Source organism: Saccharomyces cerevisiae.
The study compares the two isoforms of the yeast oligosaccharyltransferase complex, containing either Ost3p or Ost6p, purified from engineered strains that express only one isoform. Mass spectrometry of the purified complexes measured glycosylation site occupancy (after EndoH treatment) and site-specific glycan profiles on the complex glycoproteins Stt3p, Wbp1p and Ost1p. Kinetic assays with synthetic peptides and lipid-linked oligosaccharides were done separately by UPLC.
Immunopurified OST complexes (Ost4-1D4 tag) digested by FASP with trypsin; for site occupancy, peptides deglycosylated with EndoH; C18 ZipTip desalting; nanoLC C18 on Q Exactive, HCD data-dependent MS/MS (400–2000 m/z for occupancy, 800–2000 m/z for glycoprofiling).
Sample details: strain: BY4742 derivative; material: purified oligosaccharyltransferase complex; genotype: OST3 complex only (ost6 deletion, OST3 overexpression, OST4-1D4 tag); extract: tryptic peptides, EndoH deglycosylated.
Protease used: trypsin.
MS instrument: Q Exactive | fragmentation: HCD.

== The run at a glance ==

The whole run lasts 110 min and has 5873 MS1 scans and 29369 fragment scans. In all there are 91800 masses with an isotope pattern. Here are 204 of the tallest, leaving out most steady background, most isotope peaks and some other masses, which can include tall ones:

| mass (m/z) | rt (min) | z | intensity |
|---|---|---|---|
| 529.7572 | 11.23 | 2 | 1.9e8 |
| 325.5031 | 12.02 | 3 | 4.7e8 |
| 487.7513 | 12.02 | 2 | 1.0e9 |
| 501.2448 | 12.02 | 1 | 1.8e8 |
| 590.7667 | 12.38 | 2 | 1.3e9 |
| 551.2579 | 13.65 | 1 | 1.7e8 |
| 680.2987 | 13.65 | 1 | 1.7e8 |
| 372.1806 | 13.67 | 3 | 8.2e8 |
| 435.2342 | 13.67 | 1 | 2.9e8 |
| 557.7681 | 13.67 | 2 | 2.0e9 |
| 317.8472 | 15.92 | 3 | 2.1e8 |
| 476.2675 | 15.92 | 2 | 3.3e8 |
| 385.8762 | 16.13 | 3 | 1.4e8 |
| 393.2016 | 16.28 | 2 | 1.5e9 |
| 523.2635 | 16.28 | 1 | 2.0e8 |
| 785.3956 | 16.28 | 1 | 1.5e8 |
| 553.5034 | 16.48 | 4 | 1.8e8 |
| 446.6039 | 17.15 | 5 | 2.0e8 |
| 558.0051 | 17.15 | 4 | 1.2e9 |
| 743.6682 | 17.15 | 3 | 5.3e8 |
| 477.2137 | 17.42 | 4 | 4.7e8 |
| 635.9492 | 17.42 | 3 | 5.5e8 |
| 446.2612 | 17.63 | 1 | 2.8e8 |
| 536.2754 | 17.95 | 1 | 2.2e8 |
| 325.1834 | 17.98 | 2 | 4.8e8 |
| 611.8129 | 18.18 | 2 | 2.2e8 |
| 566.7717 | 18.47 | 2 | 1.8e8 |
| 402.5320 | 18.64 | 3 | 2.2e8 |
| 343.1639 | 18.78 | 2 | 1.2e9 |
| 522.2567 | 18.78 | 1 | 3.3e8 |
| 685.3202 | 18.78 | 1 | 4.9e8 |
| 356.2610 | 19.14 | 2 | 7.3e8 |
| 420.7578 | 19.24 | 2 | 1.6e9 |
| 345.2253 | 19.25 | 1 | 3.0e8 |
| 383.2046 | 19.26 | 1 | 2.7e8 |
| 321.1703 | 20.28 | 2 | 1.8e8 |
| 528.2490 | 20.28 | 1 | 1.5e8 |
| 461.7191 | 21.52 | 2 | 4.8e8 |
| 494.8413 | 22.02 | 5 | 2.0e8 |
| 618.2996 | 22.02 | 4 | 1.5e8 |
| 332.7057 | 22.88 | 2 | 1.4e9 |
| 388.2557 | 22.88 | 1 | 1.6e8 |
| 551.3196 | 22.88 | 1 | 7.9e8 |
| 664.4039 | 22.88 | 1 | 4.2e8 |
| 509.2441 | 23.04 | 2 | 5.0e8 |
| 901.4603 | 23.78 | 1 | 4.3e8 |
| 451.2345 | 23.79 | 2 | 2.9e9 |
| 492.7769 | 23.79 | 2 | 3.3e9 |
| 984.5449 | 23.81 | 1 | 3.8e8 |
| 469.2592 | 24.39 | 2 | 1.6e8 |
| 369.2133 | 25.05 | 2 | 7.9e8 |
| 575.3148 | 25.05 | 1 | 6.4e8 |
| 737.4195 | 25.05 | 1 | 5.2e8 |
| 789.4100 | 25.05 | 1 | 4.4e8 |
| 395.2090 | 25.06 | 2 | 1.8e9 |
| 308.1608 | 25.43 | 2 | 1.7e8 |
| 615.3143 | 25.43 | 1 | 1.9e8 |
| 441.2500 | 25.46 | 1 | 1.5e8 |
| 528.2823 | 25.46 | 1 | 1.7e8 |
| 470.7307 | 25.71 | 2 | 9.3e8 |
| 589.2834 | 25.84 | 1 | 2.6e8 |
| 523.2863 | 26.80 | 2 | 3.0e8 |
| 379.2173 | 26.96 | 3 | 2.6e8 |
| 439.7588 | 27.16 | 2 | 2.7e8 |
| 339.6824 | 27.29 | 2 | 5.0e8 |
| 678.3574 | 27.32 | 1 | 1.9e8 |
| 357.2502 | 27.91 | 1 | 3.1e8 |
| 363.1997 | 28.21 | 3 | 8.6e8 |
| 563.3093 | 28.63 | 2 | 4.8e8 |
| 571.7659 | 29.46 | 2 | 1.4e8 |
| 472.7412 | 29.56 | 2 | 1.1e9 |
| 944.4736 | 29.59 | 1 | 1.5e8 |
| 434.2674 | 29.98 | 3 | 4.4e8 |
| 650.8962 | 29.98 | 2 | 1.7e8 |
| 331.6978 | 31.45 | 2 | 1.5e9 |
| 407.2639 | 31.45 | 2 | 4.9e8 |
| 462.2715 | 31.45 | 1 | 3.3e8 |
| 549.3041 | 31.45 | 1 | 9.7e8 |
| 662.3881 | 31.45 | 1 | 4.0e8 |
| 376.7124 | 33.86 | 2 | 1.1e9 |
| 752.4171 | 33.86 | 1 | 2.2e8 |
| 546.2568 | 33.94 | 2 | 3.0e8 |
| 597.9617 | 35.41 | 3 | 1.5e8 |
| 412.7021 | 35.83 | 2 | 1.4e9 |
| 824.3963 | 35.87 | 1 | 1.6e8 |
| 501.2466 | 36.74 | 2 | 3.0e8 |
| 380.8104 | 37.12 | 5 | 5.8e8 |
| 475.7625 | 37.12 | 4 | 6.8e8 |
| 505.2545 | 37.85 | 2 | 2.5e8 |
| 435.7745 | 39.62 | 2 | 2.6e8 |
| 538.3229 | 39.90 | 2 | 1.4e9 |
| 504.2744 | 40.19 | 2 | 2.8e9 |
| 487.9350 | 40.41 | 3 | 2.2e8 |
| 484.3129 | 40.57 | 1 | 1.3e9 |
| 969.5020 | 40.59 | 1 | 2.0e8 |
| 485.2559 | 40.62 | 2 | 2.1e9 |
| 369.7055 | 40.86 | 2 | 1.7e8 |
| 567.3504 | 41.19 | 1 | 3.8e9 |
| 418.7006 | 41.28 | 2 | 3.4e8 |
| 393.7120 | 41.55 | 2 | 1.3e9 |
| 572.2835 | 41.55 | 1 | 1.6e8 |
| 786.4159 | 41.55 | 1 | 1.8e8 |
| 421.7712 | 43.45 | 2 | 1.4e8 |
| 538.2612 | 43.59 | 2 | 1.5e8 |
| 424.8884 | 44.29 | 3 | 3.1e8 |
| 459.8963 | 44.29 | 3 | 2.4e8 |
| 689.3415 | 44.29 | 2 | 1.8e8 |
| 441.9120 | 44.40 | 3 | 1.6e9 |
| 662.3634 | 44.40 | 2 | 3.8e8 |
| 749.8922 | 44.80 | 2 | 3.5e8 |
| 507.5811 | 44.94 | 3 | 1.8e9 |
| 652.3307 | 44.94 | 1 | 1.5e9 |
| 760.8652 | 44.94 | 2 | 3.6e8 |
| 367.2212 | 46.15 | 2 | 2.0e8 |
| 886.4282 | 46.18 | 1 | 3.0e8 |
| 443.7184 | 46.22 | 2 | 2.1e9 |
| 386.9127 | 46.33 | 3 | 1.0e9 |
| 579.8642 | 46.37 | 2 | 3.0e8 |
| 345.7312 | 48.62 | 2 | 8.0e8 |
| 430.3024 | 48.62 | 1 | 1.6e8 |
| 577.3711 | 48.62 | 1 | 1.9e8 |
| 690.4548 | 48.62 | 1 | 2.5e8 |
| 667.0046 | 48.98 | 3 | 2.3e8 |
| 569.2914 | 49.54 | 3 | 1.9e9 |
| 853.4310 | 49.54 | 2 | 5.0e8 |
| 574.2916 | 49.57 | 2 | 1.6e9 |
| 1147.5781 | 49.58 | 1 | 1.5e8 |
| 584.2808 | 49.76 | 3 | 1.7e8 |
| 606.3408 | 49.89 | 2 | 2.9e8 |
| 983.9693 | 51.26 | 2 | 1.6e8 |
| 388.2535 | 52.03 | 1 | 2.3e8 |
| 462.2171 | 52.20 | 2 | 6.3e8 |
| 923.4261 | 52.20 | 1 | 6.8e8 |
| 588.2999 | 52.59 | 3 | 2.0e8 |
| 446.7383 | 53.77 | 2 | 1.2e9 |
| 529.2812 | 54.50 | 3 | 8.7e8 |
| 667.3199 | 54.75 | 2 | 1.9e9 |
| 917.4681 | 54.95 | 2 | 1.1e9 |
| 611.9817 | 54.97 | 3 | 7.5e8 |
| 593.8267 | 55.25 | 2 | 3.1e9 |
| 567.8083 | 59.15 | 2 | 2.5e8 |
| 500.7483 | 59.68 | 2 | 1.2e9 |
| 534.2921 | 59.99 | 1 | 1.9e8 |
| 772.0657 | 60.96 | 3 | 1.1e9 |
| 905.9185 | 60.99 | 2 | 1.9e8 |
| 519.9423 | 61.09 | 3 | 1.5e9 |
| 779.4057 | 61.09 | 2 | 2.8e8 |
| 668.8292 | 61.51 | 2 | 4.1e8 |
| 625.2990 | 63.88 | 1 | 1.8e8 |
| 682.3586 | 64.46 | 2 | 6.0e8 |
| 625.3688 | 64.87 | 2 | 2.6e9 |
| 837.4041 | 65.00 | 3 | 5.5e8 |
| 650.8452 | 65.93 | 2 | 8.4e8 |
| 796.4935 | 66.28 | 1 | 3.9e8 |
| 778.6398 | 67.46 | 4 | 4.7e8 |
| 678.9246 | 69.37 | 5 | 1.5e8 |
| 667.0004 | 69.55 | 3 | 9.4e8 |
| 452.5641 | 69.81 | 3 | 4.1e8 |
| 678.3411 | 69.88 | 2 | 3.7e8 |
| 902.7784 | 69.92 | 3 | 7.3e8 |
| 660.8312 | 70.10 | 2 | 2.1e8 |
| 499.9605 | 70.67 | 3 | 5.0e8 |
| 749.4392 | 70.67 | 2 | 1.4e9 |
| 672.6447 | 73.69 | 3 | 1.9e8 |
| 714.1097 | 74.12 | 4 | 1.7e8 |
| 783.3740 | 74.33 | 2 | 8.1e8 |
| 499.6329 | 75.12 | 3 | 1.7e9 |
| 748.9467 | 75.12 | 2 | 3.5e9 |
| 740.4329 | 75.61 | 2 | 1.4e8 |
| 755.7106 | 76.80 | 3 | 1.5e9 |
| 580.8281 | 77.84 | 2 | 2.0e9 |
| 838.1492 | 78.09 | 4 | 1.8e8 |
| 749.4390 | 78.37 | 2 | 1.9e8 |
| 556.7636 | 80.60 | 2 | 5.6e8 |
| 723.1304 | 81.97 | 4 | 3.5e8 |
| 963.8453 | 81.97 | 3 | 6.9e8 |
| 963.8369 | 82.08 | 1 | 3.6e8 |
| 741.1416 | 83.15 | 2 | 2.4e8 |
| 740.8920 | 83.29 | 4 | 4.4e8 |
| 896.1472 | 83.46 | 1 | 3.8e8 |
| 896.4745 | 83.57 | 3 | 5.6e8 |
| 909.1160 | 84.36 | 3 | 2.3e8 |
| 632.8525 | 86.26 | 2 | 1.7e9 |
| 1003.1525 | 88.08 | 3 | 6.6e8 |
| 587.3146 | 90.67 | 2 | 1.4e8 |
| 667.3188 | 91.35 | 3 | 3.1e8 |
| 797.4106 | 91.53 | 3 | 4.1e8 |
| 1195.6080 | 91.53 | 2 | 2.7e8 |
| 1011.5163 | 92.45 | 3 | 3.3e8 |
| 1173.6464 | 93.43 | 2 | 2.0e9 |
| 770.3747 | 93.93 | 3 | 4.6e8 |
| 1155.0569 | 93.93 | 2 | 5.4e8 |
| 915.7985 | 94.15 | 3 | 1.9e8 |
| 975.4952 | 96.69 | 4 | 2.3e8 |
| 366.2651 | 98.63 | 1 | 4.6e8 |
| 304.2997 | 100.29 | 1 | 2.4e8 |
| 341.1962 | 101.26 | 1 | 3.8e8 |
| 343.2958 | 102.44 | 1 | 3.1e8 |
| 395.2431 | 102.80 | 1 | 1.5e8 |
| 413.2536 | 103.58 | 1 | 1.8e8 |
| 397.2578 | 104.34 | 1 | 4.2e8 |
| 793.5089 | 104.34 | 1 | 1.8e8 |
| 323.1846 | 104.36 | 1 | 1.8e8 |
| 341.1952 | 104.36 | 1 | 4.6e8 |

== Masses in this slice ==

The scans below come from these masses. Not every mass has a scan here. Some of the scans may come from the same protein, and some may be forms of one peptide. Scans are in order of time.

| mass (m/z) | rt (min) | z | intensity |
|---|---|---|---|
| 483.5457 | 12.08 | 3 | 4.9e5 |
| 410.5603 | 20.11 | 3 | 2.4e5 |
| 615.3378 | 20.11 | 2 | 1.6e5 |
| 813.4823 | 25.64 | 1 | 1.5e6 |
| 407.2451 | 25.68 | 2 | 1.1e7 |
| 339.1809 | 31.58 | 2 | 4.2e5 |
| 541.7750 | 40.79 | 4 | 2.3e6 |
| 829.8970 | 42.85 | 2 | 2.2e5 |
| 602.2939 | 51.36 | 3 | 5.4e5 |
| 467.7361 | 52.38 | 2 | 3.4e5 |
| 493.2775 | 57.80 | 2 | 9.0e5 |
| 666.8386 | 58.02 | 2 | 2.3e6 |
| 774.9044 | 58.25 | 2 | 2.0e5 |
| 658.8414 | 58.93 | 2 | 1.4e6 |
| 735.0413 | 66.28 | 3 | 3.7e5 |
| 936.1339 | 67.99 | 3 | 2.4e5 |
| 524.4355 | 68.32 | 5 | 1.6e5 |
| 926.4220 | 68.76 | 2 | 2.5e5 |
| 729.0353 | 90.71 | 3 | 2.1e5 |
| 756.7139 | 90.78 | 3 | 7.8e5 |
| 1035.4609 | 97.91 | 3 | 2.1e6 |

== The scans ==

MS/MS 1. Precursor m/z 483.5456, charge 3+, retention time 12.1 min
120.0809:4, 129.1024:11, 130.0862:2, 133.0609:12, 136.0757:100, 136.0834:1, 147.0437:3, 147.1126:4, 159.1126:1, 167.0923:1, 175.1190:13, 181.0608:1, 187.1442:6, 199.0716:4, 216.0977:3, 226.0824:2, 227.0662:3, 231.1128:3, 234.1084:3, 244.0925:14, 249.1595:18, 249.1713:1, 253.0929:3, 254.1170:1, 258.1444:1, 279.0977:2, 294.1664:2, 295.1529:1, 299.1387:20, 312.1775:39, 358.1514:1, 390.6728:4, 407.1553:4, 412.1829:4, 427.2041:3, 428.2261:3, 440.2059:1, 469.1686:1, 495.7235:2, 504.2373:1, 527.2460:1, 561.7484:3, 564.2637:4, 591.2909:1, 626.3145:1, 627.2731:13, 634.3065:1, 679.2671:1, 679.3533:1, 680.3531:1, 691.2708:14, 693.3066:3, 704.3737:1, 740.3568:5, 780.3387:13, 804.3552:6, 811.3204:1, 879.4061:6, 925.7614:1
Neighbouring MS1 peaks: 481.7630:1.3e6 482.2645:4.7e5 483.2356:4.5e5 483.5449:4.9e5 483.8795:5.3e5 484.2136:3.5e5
Labelled peaks:
136.0757: imm(Y)
312.1775: y2
299.1387: a2
244.0925: DQ internal
175.1190: y1
780.3387: y6
879.4061: y7
564.2637: y4
390.6728: y6(2+)
407.1553: YDQ internal
253.0929: HD internal
216.0977: DQ-CO internal
693.3066: y5
427.2041: y3
561.7484: y9(2+)
294.1664: y2-H2O
279.0977: YD internal
495.7235: y8-NH3(2+)
504.2373: y8(2+)
295.1529: y2-NH3
440.2059: y7(2+)
469.1686: SEHD internal
Peptide matches: {"YYDQVSEHDHR": "very strong, 99%"}
Source protein: ERAD-associated E3 ubiquitin-protein ligase component HRD3 (HRD3, Q05787)

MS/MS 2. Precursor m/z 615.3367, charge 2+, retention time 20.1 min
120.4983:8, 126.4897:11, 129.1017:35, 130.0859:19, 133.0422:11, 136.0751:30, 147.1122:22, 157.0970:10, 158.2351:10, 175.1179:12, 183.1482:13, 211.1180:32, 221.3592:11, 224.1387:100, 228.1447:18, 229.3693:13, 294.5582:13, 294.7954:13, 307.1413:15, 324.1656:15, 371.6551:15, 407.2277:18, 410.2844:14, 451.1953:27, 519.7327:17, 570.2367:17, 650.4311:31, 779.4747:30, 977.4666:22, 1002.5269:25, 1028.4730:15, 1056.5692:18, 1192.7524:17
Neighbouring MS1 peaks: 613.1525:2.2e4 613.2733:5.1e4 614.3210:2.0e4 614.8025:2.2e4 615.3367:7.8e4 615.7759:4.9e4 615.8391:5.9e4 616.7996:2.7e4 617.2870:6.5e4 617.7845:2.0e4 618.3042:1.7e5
Labelled peaks:
129.1017: y1-H2O
211.1180: b2-NH3
650.4311: b6
779.4747: b7
451.1953: y4
1002.5269: y9
147.1122: y1
130.0859: y1-NH3
228.1447: b2
307.1413: y2
133.0422: imm(C(cam))
Peptide matches: {"ARPILVESGC[Carbamidomethyl]K": "very strong, 99%"}
Source protein: Sphingoid long chain base kinase 4 (LCB4, Q12246)

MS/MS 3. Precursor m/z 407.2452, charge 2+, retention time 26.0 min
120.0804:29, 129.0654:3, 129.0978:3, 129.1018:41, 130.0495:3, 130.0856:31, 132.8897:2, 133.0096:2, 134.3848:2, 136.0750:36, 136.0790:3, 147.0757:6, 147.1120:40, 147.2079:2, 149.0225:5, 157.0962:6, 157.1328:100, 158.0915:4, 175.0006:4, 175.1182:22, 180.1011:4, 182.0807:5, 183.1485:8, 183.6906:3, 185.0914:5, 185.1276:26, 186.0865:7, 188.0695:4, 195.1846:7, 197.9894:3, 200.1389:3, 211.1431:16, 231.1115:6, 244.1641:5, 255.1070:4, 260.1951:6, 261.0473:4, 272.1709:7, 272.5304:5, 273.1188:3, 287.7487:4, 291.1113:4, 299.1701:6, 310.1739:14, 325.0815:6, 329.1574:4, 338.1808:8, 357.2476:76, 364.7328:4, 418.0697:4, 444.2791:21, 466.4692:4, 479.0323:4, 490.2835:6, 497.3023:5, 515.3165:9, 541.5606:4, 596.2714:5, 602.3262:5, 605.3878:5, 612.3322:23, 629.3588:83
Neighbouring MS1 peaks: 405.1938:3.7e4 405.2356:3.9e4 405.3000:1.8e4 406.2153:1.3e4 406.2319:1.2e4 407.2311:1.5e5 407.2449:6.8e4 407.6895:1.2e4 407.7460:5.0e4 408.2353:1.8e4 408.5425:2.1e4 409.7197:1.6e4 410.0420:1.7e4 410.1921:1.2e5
Labelled peaks:
157.1328: a2
629.3588: y6
357.2476: y3
129.1018: y1-H2O
147.1120: y1
130.0856: y1-NH3
185.1276: b2
612.3322: y6-NH3
444.2791: y4
211.1431: PL internal
515.3165: y5
183.1485: PL-CO internal
186.0865: NA internal
299.1701: b3
260.1951: y2
157.0962: SP-CO internal
185.0914: SP internal
497.3023: y5-H2O
255.1070: NAS-H2O internal
158.0915: NA-CO internal
273.1188: NAS internal
Peptide matches: {"ALNASPLK": "very strong, 99%"}
Source protein: Fatty acid elongase 3 (ELO3, P40319)

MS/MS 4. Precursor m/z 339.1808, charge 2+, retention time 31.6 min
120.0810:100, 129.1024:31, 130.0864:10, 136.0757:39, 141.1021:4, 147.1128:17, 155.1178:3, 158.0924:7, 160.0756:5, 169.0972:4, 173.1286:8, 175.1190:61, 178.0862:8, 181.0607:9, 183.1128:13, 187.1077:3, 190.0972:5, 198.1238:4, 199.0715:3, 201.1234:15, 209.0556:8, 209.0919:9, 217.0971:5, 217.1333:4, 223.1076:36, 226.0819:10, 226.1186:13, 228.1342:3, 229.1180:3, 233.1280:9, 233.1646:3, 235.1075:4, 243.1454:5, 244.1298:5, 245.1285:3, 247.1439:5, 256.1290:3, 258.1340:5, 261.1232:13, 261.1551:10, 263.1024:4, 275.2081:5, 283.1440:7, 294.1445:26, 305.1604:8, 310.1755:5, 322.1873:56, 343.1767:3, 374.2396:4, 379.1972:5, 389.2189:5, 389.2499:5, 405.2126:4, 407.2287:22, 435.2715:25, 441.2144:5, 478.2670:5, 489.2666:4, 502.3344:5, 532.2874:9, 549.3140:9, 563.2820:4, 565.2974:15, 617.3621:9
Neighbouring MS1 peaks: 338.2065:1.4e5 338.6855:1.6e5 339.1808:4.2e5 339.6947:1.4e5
Labelled peaks: -
Peptide matches: no confident match

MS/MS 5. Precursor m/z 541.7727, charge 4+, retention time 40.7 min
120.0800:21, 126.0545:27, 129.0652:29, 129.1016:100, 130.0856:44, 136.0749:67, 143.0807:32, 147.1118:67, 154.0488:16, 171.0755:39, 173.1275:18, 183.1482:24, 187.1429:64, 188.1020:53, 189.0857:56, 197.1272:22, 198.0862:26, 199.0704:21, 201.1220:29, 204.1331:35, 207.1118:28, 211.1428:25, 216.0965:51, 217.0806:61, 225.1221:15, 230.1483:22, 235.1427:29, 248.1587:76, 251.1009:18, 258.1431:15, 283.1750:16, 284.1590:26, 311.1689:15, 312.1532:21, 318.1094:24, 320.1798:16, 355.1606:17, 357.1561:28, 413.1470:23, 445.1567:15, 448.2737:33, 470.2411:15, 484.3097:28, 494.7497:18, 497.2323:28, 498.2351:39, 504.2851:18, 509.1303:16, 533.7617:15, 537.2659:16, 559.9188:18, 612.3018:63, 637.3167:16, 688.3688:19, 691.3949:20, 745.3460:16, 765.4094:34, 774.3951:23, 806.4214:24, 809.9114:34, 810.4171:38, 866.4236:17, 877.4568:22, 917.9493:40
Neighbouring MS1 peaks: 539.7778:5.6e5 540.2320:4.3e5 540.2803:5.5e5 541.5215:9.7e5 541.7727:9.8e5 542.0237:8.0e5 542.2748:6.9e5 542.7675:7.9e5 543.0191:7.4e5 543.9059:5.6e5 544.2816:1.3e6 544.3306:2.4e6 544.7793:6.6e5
Labelled peaks: -
Peptide matches: unknown

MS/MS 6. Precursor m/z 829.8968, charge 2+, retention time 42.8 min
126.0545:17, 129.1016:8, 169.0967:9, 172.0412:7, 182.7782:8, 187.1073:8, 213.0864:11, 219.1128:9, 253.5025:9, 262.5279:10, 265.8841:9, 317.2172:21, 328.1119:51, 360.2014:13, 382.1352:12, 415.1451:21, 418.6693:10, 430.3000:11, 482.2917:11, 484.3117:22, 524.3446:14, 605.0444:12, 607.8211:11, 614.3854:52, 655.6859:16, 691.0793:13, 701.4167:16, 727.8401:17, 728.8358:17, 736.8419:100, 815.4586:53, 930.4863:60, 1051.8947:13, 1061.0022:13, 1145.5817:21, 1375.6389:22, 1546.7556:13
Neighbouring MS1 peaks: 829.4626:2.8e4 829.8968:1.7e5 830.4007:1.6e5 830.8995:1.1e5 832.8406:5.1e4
Labelled peaks:
736.8419: y14(2+)
930.4863: y9
815.4586: y8
614.3854: y6
328.1119: PDD internal
1375.6389: y13
1145.5817: y11
317.2172: y3
415.1451: SPDD internal
727.8401: y14-H2O(2+)
701.4167: y7
430.3000: y4
213.0864: PD internal
169.0967: b2-H2O
187.1073: b2
129.1016: y1-H2O
Peptide matches: {"VSPDDSQDNSPSLGIK": "very strong, 99%"}
Source protein: Sphingoid long chain base kinase 4 (LCB4, Q12246)

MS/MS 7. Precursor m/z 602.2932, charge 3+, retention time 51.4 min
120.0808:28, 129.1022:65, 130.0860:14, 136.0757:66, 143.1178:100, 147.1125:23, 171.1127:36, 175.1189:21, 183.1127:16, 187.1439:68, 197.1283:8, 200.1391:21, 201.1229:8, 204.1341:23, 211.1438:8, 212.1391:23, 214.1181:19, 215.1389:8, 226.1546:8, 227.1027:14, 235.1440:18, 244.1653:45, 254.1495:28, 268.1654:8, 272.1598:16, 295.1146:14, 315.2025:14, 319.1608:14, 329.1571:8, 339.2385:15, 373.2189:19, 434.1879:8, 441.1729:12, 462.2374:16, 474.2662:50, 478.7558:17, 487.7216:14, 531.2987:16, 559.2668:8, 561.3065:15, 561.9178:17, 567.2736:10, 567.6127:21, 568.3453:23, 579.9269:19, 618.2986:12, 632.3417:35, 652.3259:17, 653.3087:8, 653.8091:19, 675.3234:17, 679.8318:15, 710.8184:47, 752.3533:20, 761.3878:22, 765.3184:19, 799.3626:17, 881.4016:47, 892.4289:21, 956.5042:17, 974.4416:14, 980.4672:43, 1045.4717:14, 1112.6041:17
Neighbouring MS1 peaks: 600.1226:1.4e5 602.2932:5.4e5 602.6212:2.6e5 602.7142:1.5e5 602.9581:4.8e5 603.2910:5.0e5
Labelled peaks: -
Peptide matches: no reliable match

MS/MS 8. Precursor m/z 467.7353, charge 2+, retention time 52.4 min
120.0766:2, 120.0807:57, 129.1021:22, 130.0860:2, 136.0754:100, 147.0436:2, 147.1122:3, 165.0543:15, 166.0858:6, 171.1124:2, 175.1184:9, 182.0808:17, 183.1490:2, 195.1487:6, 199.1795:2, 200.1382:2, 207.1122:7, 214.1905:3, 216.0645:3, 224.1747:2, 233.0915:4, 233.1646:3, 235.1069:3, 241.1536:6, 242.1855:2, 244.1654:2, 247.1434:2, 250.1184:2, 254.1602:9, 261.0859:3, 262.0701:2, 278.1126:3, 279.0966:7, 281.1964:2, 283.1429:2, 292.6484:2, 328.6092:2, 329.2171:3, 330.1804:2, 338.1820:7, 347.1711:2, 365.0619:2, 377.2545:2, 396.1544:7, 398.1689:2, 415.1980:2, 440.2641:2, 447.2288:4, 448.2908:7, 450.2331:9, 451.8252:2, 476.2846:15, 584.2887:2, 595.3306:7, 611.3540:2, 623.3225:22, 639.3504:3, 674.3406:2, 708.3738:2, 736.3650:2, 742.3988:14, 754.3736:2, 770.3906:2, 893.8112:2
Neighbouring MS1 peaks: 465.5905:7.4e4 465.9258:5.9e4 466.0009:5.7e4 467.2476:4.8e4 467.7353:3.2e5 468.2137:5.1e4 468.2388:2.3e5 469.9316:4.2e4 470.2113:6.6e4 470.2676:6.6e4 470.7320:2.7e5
Labelled peaks:
136.0754: imm(Y)
120.0807: imm(F)
182.0808: y1
476.2846: b4
448.2908: a4
279.0966: y2-NH3
207.1122: SF-CO internal
235.1069: SF internal
278.1126: y2-H2O
214.1905: a2
329.2171: b3
639.3504: b5
224.1747: b2-H2O
242.1855: b2
611.3540: a5
736.3650: b6-NH3
398.1689: SFY internal
Peptide matches: {"KLSFYNY": "very strong, 98%"}
Source protein: Protein GMH1 (GMH1, P36125)

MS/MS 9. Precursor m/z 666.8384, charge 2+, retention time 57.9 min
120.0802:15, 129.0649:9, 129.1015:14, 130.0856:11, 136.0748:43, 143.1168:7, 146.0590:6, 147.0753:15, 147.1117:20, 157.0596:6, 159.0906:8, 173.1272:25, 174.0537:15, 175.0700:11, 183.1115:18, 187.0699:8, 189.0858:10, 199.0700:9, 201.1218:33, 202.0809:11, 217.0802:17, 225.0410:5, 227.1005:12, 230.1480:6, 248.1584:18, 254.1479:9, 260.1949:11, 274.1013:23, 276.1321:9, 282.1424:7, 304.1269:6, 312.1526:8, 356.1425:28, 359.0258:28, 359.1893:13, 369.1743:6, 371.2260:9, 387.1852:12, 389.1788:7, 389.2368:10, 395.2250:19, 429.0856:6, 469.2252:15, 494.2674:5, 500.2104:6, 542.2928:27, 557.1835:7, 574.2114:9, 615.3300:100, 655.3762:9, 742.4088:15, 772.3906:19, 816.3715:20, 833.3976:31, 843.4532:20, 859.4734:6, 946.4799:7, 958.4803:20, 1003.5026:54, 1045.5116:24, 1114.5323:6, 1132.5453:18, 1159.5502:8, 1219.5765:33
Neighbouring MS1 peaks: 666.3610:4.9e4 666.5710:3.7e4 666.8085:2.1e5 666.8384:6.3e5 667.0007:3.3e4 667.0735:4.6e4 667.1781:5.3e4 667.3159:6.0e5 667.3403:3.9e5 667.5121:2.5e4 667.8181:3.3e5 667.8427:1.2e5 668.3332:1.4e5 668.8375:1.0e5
Labelled peaks:
1003.5026: y8
201.1218: b2
1219.5765: y10
833.3976: y6
173.1272: a2
274.1013: SEG internal
816.3715: y6-NH3
183.1115: b2-H2O
1132.5453: y9
469.2252: y3
120.0802: imm(F)
359.1893: a4
387.1852: b4
312.1526: b3-H2O
946.4799: y7
1114.5323: y9-H2O
369.1743: b4-H2O
Peptide matches: {"LSEGLNHLM[Oxidation]FR": "very strong, 99%"}
Source protein: Chromatin structure-remodeling complex subunit RSC4 (RSC4, Q02206)
Likely co-fragmented peptide: SSNSDTSIFFTK, 2+, precursor 667.32. Ions: y1 147.1117, b2 175.0700, y2 248.1584, y3 395.2250, y4 542.2928, y5 655.3762, y6 742.4088, y7 843.4532, y8 958.4803, y9 1045.5116, y10 1159.5502

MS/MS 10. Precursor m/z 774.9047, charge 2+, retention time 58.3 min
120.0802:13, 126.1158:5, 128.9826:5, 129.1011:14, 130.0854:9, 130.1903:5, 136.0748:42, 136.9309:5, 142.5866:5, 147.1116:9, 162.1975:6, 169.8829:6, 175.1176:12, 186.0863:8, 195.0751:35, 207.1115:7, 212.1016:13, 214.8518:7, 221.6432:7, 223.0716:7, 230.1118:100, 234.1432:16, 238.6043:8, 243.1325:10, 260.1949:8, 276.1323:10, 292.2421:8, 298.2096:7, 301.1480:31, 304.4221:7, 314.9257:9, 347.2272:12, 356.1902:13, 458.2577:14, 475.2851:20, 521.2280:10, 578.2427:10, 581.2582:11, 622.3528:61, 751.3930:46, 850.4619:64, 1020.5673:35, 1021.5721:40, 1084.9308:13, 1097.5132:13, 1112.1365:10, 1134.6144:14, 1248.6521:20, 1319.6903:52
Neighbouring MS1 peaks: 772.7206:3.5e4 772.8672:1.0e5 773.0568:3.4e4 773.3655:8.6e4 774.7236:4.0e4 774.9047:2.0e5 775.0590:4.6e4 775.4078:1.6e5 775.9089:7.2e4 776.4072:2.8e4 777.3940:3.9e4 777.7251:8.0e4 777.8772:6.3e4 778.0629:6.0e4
Labelled peaks:
230.1118: b2
850.4619: y7
622.3528: y5
1319.6903: y12
751.3930: y6
1021.5721: y9 iso1
1020.5673: y9
301.1480: b3
475.2851: y4
1248.6521: y11
234.1432: y2
458.2577: y4-NH3
129.1011: y1-H2O
1134.6144: y10
120.0802: imm(F)
212.1016: b2-H2O
347.2272: y3
276.1323: FQ internal
147.1116: y1
130.0854: y1-NH3
186.0863: AN internal
Peptide matches: {"TQANNGIVEFQLSK": "very strong, 99%"}
Source protein: ERAD-associated E3 ubiquitin-protein ligase component HRD3 (HRD3, Q05787)

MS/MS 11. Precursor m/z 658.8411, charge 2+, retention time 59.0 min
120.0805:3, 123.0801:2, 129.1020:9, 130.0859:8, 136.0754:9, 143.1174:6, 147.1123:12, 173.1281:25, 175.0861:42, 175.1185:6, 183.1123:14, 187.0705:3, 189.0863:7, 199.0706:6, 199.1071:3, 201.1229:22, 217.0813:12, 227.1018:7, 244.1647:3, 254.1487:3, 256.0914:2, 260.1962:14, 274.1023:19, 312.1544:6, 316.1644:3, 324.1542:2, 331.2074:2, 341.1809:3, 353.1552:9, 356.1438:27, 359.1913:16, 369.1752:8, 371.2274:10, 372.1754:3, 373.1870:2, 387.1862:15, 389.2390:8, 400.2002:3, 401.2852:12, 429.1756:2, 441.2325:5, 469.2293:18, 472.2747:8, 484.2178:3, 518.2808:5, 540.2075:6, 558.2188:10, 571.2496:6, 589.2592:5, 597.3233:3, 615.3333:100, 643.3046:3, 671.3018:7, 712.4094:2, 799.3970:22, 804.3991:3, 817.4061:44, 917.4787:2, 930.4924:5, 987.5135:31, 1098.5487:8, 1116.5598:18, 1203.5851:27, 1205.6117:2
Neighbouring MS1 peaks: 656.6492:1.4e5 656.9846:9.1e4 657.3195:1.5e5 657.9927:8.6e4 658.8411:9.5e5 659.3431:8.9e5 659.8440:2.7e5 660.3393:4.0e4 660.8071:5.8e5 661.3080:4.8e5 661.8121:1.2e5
Relative to scan 9, this peptide measures about 15.99 Da lighter. The peaks in common include scan 9's b2 and b4. Moved by the same mass: scan 9's y6 to 817.4061, y7 to 930.4924, y8 to 987.5135, y9 to 1116.5598, y10 to 1203.5851.
Labelled peaks:
817.4061: y6
987.5135: y8
1203.5851: y10
173.1281: a2
201.1229: b2
274.1023: SEG internal
1116.5598: y9
359.1913: a4
387.1862: b4
183.1123: b2-H2O
1098.5487: y9-H2O
369.1752: b4-H2O
312.1544: b3-H2O
175.1185: y1
930.4924: y7
120.0805: imm(F)
256.0914: SEG-H2O internal
Peptide matches: {"LSEGLNHLMFR": "very strong, 99%"}
Source protein: Chromatin structure-remodeling complex subunit RSC4 (RSC4, Q02206)

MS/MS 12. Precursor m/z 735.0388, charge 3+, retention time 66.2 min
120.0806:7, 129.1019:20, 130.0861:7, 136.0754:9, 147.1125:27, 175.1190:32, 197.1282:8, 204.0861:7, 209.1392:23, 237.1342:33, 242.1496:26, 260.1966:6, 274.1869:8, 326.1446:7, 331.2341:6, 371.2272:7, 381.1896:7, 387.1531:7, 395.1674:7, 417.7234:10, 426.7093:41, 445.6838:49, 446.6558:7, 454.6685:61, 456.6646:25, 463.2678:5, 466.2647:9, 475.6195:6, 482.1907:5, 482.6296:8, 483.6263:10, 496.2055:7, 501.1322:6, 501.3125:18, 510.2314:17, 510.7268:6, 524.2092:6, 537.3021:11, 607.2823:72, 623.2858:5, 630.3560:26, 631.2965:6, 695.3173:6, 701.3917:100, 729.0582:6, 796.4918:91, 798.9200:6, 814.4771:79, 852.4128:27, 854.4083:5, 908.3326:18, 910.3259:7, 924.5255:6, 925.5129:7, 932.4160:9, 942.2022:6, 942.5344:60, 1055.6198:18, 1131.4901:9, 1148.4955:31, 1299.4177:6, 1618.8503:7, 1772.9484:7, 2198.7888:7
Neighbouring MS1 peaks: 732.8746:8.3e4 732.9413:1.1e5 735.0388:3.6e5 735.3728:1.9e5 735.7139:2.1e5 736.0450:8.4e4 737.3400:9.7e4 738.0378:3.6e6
Labelled peaks:
701.3917: y6
814.4771: y7
607.2823: b6
942.5344: y8
237.1342: b2
175.1190: y1
1148.4955: b11
630.3560: y5
242.1496: IQ internal
209.1392: a2
501.3125: y4
1055.6198: y9
510.2314: b10(2+)
932.4160: b9
274.1869: y2
381.1896: b4
925.5129: y8-NH3
326.1446: PNN internal
924.5255: y8-H2O
798.9200: y14(2+)
631.2965: b12(2+)
695.3173: b13(2+)
Peptide matches: {"HVSGPEPNNSEIQIAENLVR": "very strong, 99%"}
Source protein: Uncharacterized protein ANR2 (ANR2, P36090)

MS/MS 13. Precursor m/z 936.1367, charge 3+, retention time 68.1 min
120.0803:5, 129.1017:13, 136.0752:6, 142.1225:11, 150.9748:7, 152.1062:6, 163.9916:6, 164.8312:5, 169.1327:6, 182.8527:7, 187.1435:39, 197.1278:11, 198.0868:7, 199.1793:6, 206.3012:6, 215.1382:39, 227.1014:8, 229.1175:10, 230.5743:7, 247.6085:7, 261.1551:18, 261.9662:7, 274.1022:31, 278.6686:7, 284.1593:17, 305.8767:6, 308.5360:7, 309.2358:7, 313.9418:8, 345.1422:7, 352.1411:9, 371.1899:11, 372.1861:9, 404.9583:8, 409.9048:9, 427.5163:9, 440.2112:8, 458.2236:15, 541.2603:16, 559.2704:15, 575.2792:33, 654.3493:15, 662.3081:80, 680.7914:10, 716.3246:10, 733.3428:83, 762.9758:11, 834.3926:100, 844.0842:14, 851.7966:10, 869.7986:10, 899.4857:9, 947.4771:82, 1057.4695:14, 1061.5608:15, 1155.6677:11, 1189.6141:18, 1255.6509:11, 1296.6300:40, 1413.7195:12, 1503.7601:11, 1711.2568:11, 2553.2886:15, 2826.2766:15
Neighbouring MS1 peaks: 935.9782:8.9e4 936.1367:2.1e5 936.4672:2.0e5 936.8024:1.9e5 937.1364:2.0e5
Labelled peaks:
834.3926: y8
733.3428: y7
947.4771: y9
662.3081: y6
1296.6300: y24(2+)
215.1382: b2
187.1435: a2
575.2792: y5
274.1022: SGE internal
261.1551: y2
284.1593: b3-H2O
559.2704: b6-H2O
458.2236: b5-H2O
129.1017: y1-H2O
197.1278: b2-H2O
371.1899: b4-H2O
716.3246: y7-NH3
229.1175: EV internal
372.1861: y3-NH3
227.1014: PE internal
345.1422: ASGE internal
Peptide matches: {"LTSSSTIEESPEKEVEILTASGEQNK": "strong, 90%"}
Source protein: Uncharacterized protein ANR2 (ANR2, P36090)

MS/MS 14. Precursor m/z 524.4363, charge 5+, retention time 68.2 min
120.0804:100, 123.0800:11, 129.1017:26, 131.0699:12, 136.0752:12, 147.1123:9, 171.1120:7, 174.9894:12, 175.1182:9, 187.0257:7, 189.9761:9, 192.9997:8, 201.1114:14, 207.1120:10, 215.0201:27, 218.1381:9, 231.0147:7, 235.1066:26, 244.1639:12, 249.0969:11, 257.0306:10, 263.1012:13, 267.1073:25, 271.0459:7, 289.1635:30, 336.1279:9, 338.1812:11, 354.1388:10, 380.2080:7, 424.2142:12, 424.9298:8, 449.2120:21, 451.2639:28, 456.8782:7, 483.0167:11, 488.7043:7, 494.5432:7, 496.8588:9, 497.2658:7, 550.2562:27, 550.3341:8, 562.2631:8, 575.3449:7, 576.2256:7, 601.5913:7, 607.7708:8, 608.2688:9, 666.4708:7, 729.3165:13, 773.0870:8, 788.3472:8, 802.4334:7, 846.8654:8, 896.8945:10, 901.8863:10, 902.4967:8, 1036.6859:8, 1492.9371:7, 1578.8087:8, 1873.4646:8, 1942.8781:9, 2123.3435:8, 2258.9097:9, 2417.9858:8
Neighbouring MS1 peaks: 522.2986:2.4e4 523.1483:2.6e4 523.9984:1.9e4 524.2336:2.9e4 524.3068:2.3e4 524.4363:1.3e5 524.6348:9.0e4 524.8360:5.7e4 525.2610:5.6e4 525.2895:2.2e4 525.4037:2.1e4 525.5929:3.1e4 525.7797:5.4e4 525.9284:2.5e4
Labelled peaks:
120.0804: imm(F)
451.2639: y3
550.2562: y8(2+)
267.1073: b2
449.2120: b4-H2O
729.3165: b6
136.0752: imm(Y)
424.2142: y6(2+)
249.0969: b2-H2O
338.1812: y2
354.1388: b3
336.1279: b3-H2O
608.2688: y9(2+) iso1
175.1182: y1
788.3472: y12(2+)
550.3341: y4
607.7708: y9(2+)
576.2256: PTDFD internal
Peptide matches: {"EHSLFDPTDFDVDHDC[Carbamidomethyl]HVIYR isolated at M+1": "very strong, 99%"}
Source protein: Probable intramembrane protease YKL100C (YKL100C, P34248)

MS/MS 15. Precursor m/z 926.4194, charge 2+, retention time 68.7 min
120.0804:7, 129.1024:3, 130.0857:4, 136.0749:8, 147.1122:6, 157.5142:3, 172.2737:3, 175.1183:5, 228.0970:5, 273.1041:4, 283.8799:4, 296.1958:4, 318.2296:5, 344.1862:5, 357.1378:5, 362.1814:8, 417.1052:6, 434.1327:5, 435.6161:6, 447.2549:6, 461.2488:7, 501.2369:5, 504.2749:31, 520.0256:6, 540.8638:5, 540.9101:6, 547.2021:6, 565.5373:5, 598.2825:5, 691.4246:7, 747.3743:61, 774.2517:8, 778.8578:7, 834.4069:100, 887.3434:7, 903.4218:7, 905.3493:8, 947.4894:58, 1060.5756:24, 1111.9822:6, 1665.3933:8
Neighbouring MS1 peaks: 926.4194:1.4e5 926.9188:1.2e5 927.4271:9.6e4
Labelled peaks: -
Peptide matches: no confident match

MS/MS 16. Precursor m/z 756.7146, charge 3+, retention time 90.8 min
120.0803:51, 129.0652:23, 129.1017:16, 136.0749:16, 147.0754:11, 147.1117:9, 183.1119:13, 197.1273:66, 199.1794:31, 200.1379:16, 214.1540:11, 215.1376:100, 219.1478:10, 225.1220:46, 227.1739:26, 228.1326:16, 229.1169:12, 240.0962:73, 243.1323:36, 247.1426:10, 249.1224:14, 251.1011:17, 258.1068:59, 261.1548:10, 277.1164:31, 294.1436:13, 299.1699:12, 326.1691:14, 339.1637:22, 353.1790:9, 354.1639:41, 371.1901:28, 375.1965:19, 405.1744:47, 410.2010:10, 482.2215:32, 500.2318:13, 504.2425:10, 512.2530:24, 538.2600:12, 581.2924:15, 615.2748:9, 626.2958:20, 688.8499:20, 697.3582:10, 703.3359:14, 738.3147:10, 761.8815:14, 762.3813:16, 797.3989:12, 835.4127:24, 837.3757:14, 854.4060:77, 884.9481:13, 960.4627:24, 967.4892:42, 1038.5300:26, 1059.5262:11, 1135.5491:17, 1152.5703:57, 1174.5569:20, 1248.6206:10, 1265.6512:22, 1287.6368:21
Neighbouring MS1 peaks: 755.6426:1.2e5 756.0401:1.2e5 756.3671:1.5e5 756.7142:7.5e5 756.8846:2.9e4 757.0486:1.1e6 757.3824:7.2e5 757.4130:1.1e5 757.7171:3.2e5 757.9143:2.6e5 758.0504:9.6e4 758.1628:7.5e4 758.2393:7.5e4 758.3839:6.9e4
Labelled peaks:
215.1376: a2
854.4060: y7
240.0962: EQ-H2O internal
258.1068: EQ internal
1152.5703: y10
120.0803: imm(F)
405.1744: FEQ internal
225.1220: b2-H2O
967.4892: y8
354.1639: b3-H2O
243.1323: b2
482.2215: b4-H2O
277.1164: FE internal
371.1901: LEQ internal
1038.5300: y9
512.2530: y4
835.4127: y14(2+)
1265.6512: y11
688.8499: y12-NH3(2+)
626.2958: y5
375.1965: y3
1135.5491: y10-NH3
228.1326: QV internal
762.3813: y13(2+) iso1
129.1017: y1-H2O
200.1379: QV-CO internal
581.2924: b5-H2O
837.3757: y7-NH3
249.1224: FE-CO internal
761.8815: y13(2+)
884.9481: y15(2+)
500.2318: b4
299.1699: INA internal
229.1169: VE internal
219.1478: VF-CO internal
1248.6206: y11-NH3
247.1426: VF internal
697.3582: y12(2+)
261.1548: y2
738.3147: y6-NH3
504.2425: EQVF internal
147.1117: y1
353.1790: LEQ-H2O internal
Peptide matches: {"ELEQVFEQINAIVENHNNK": "very strong, 99%"}
Source protein: Probable intramembrane protease YKL100C (YKL100C, P34248)

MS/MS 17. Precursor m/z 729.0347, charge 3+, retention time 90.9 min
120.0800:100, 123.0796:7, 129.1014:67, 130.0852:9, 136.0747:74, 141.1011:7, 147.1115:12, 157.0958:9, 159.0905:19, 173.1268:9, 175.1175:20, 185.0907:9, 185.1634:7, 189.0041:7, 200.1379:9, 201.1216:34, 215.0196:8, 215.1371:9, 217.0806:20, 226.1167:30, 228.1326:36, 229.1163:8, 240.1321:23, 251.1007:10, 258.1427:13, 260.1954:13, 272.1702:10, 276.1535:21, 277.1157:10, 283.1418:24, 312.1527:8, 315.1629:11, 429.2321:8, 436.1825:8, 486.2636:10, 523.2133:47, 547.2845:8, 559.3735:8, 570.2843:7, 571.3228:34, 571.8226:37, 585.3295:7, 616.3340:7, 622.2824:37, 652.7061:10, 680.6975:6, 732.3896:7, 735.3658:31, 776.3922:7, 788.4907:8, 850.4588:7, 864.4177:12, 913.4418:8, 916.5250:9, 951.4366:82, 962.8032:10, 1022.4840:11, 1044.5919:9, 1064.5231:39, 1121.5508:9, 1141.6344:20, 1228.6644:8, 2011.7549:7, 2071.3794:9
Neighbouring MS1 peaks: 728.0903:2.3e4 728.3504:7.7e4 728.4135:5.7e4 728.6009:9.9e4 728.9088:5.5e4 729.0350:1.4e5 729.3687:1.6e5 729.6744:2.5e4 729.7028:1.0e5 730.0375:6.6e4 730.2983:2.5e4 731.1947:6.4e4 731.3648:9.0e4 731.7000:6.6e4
Labelled peaks:
120.0800: imm(F)
951.4366: y8
129.1014: y1-H2O
523.2133: y4
1064.5231: y9
622.2824: y5
201.1216: IS internal
735.3658: y6
240.1321: b2-H2O
276.1535: y2
217.0806: SE internal
258.1427: b2
147.1115: y1
1022.4840: b9
315.1629: b5-H2O(2+)
277.1157: FE internal
130.0852: y1-NH3
1121.5508: b10
173.1268: IS-CO internal
436.1825: y3
429.2321: VISE internal
776.3922: b6-H2O
Peptide matches: {"EKFELFGGNVISELVSC[Carbamidomethyl]EK": "very strong, 99%"}
Source protein: Hsp90 co-chaperone AHA1 (AHA1, Q12449)

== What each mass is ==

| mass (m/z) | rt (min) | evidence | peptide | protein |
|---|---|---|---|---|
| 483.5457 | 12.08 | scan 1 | YYDQVSEHDHR | HRD3 |
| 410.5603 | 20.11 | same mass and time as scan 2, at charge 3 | ARPILVESGC[Carbamidomethyl]K | LCB4 |
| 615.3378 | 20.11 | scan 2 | ARPILVESGC[Carbamidomethyl]K | LCB4 |
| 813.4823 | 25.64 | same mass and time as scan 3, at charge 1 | ALNASPLK | ELO3 |
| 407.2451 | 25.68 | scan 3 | ALNASPLK | ELO3 |
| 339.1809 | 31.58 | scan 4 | unassigned | - |
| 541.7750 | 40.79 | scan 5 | unassigned | - |
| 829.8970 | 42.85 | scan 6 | VSPDDSQDNSPSLGIK | LCB4 |
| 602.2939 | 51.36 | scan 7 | unassigned | - |
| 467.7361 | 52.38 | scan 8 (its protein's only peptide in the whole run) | KLSFYNY | GMH1 (rests on one peptide) |
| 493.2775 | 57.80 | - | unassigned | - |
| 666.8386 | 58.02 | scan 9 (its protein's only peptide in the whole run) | LSEGLNHLM[Oxidation]FR | RSC4 (rests on one peptide) |
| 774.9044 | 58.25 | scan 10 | TQANNGIVEFQLSK | HRD3 |
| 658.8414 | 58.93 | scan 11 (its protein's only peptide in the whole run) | LSEGLNHLMFR | RSC4 (rests on one peptide) |
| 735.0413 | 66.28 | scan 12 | HVSGPEPNNSEIQIAENLVR | ANR2 |
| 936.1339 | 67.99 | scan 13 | LTSSSTIEESPEKEVEILTASGEQNK | ANR2 |
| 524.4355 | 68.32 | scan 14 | EHSLFDPTDFDVDHDC[Carbamidomethyl]HVIYR isolated at M+1 | YKL100C |
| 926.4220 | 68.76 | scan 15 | unassigned | - |
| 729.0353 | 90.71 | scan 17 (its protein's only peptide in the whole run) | EKFELFGGNVISELVSC[Carbamidomethyl]EK | AHA1 (rests on one peptide) |
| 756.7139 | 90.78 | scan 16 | ELEQVFEQINAIVENHNNK | YKL100C |
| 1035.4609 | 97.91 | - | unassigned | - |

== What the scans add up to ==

- Scans 1 and 10: 2 peptides of ERAD-associated E3 ubiquitin-protein ligase component HRD3 (HRD3, Q05787). These scans cover residues 443-456 and 654-664 of its 833 residues.
- Scans 2 and 6: 2 peptides of Sphingoid long chain base kinase 4 (LCB4, Q12246). These scans cover residues 149-164 and 250-260 of its 624 residues.
- Scans 12 and 13: 2 peptides of Uncharacterized protein ANR2 (ANR2, P36090). These scans cover residues 325-350 and 420-439 of its 516 residues.
- Scans 14 and 16: 2 peptides of Probable intramembrane protease YKL100C (YKL100C, P34248). These scans cover residues 35-53 and 114-134 of its 587 residues.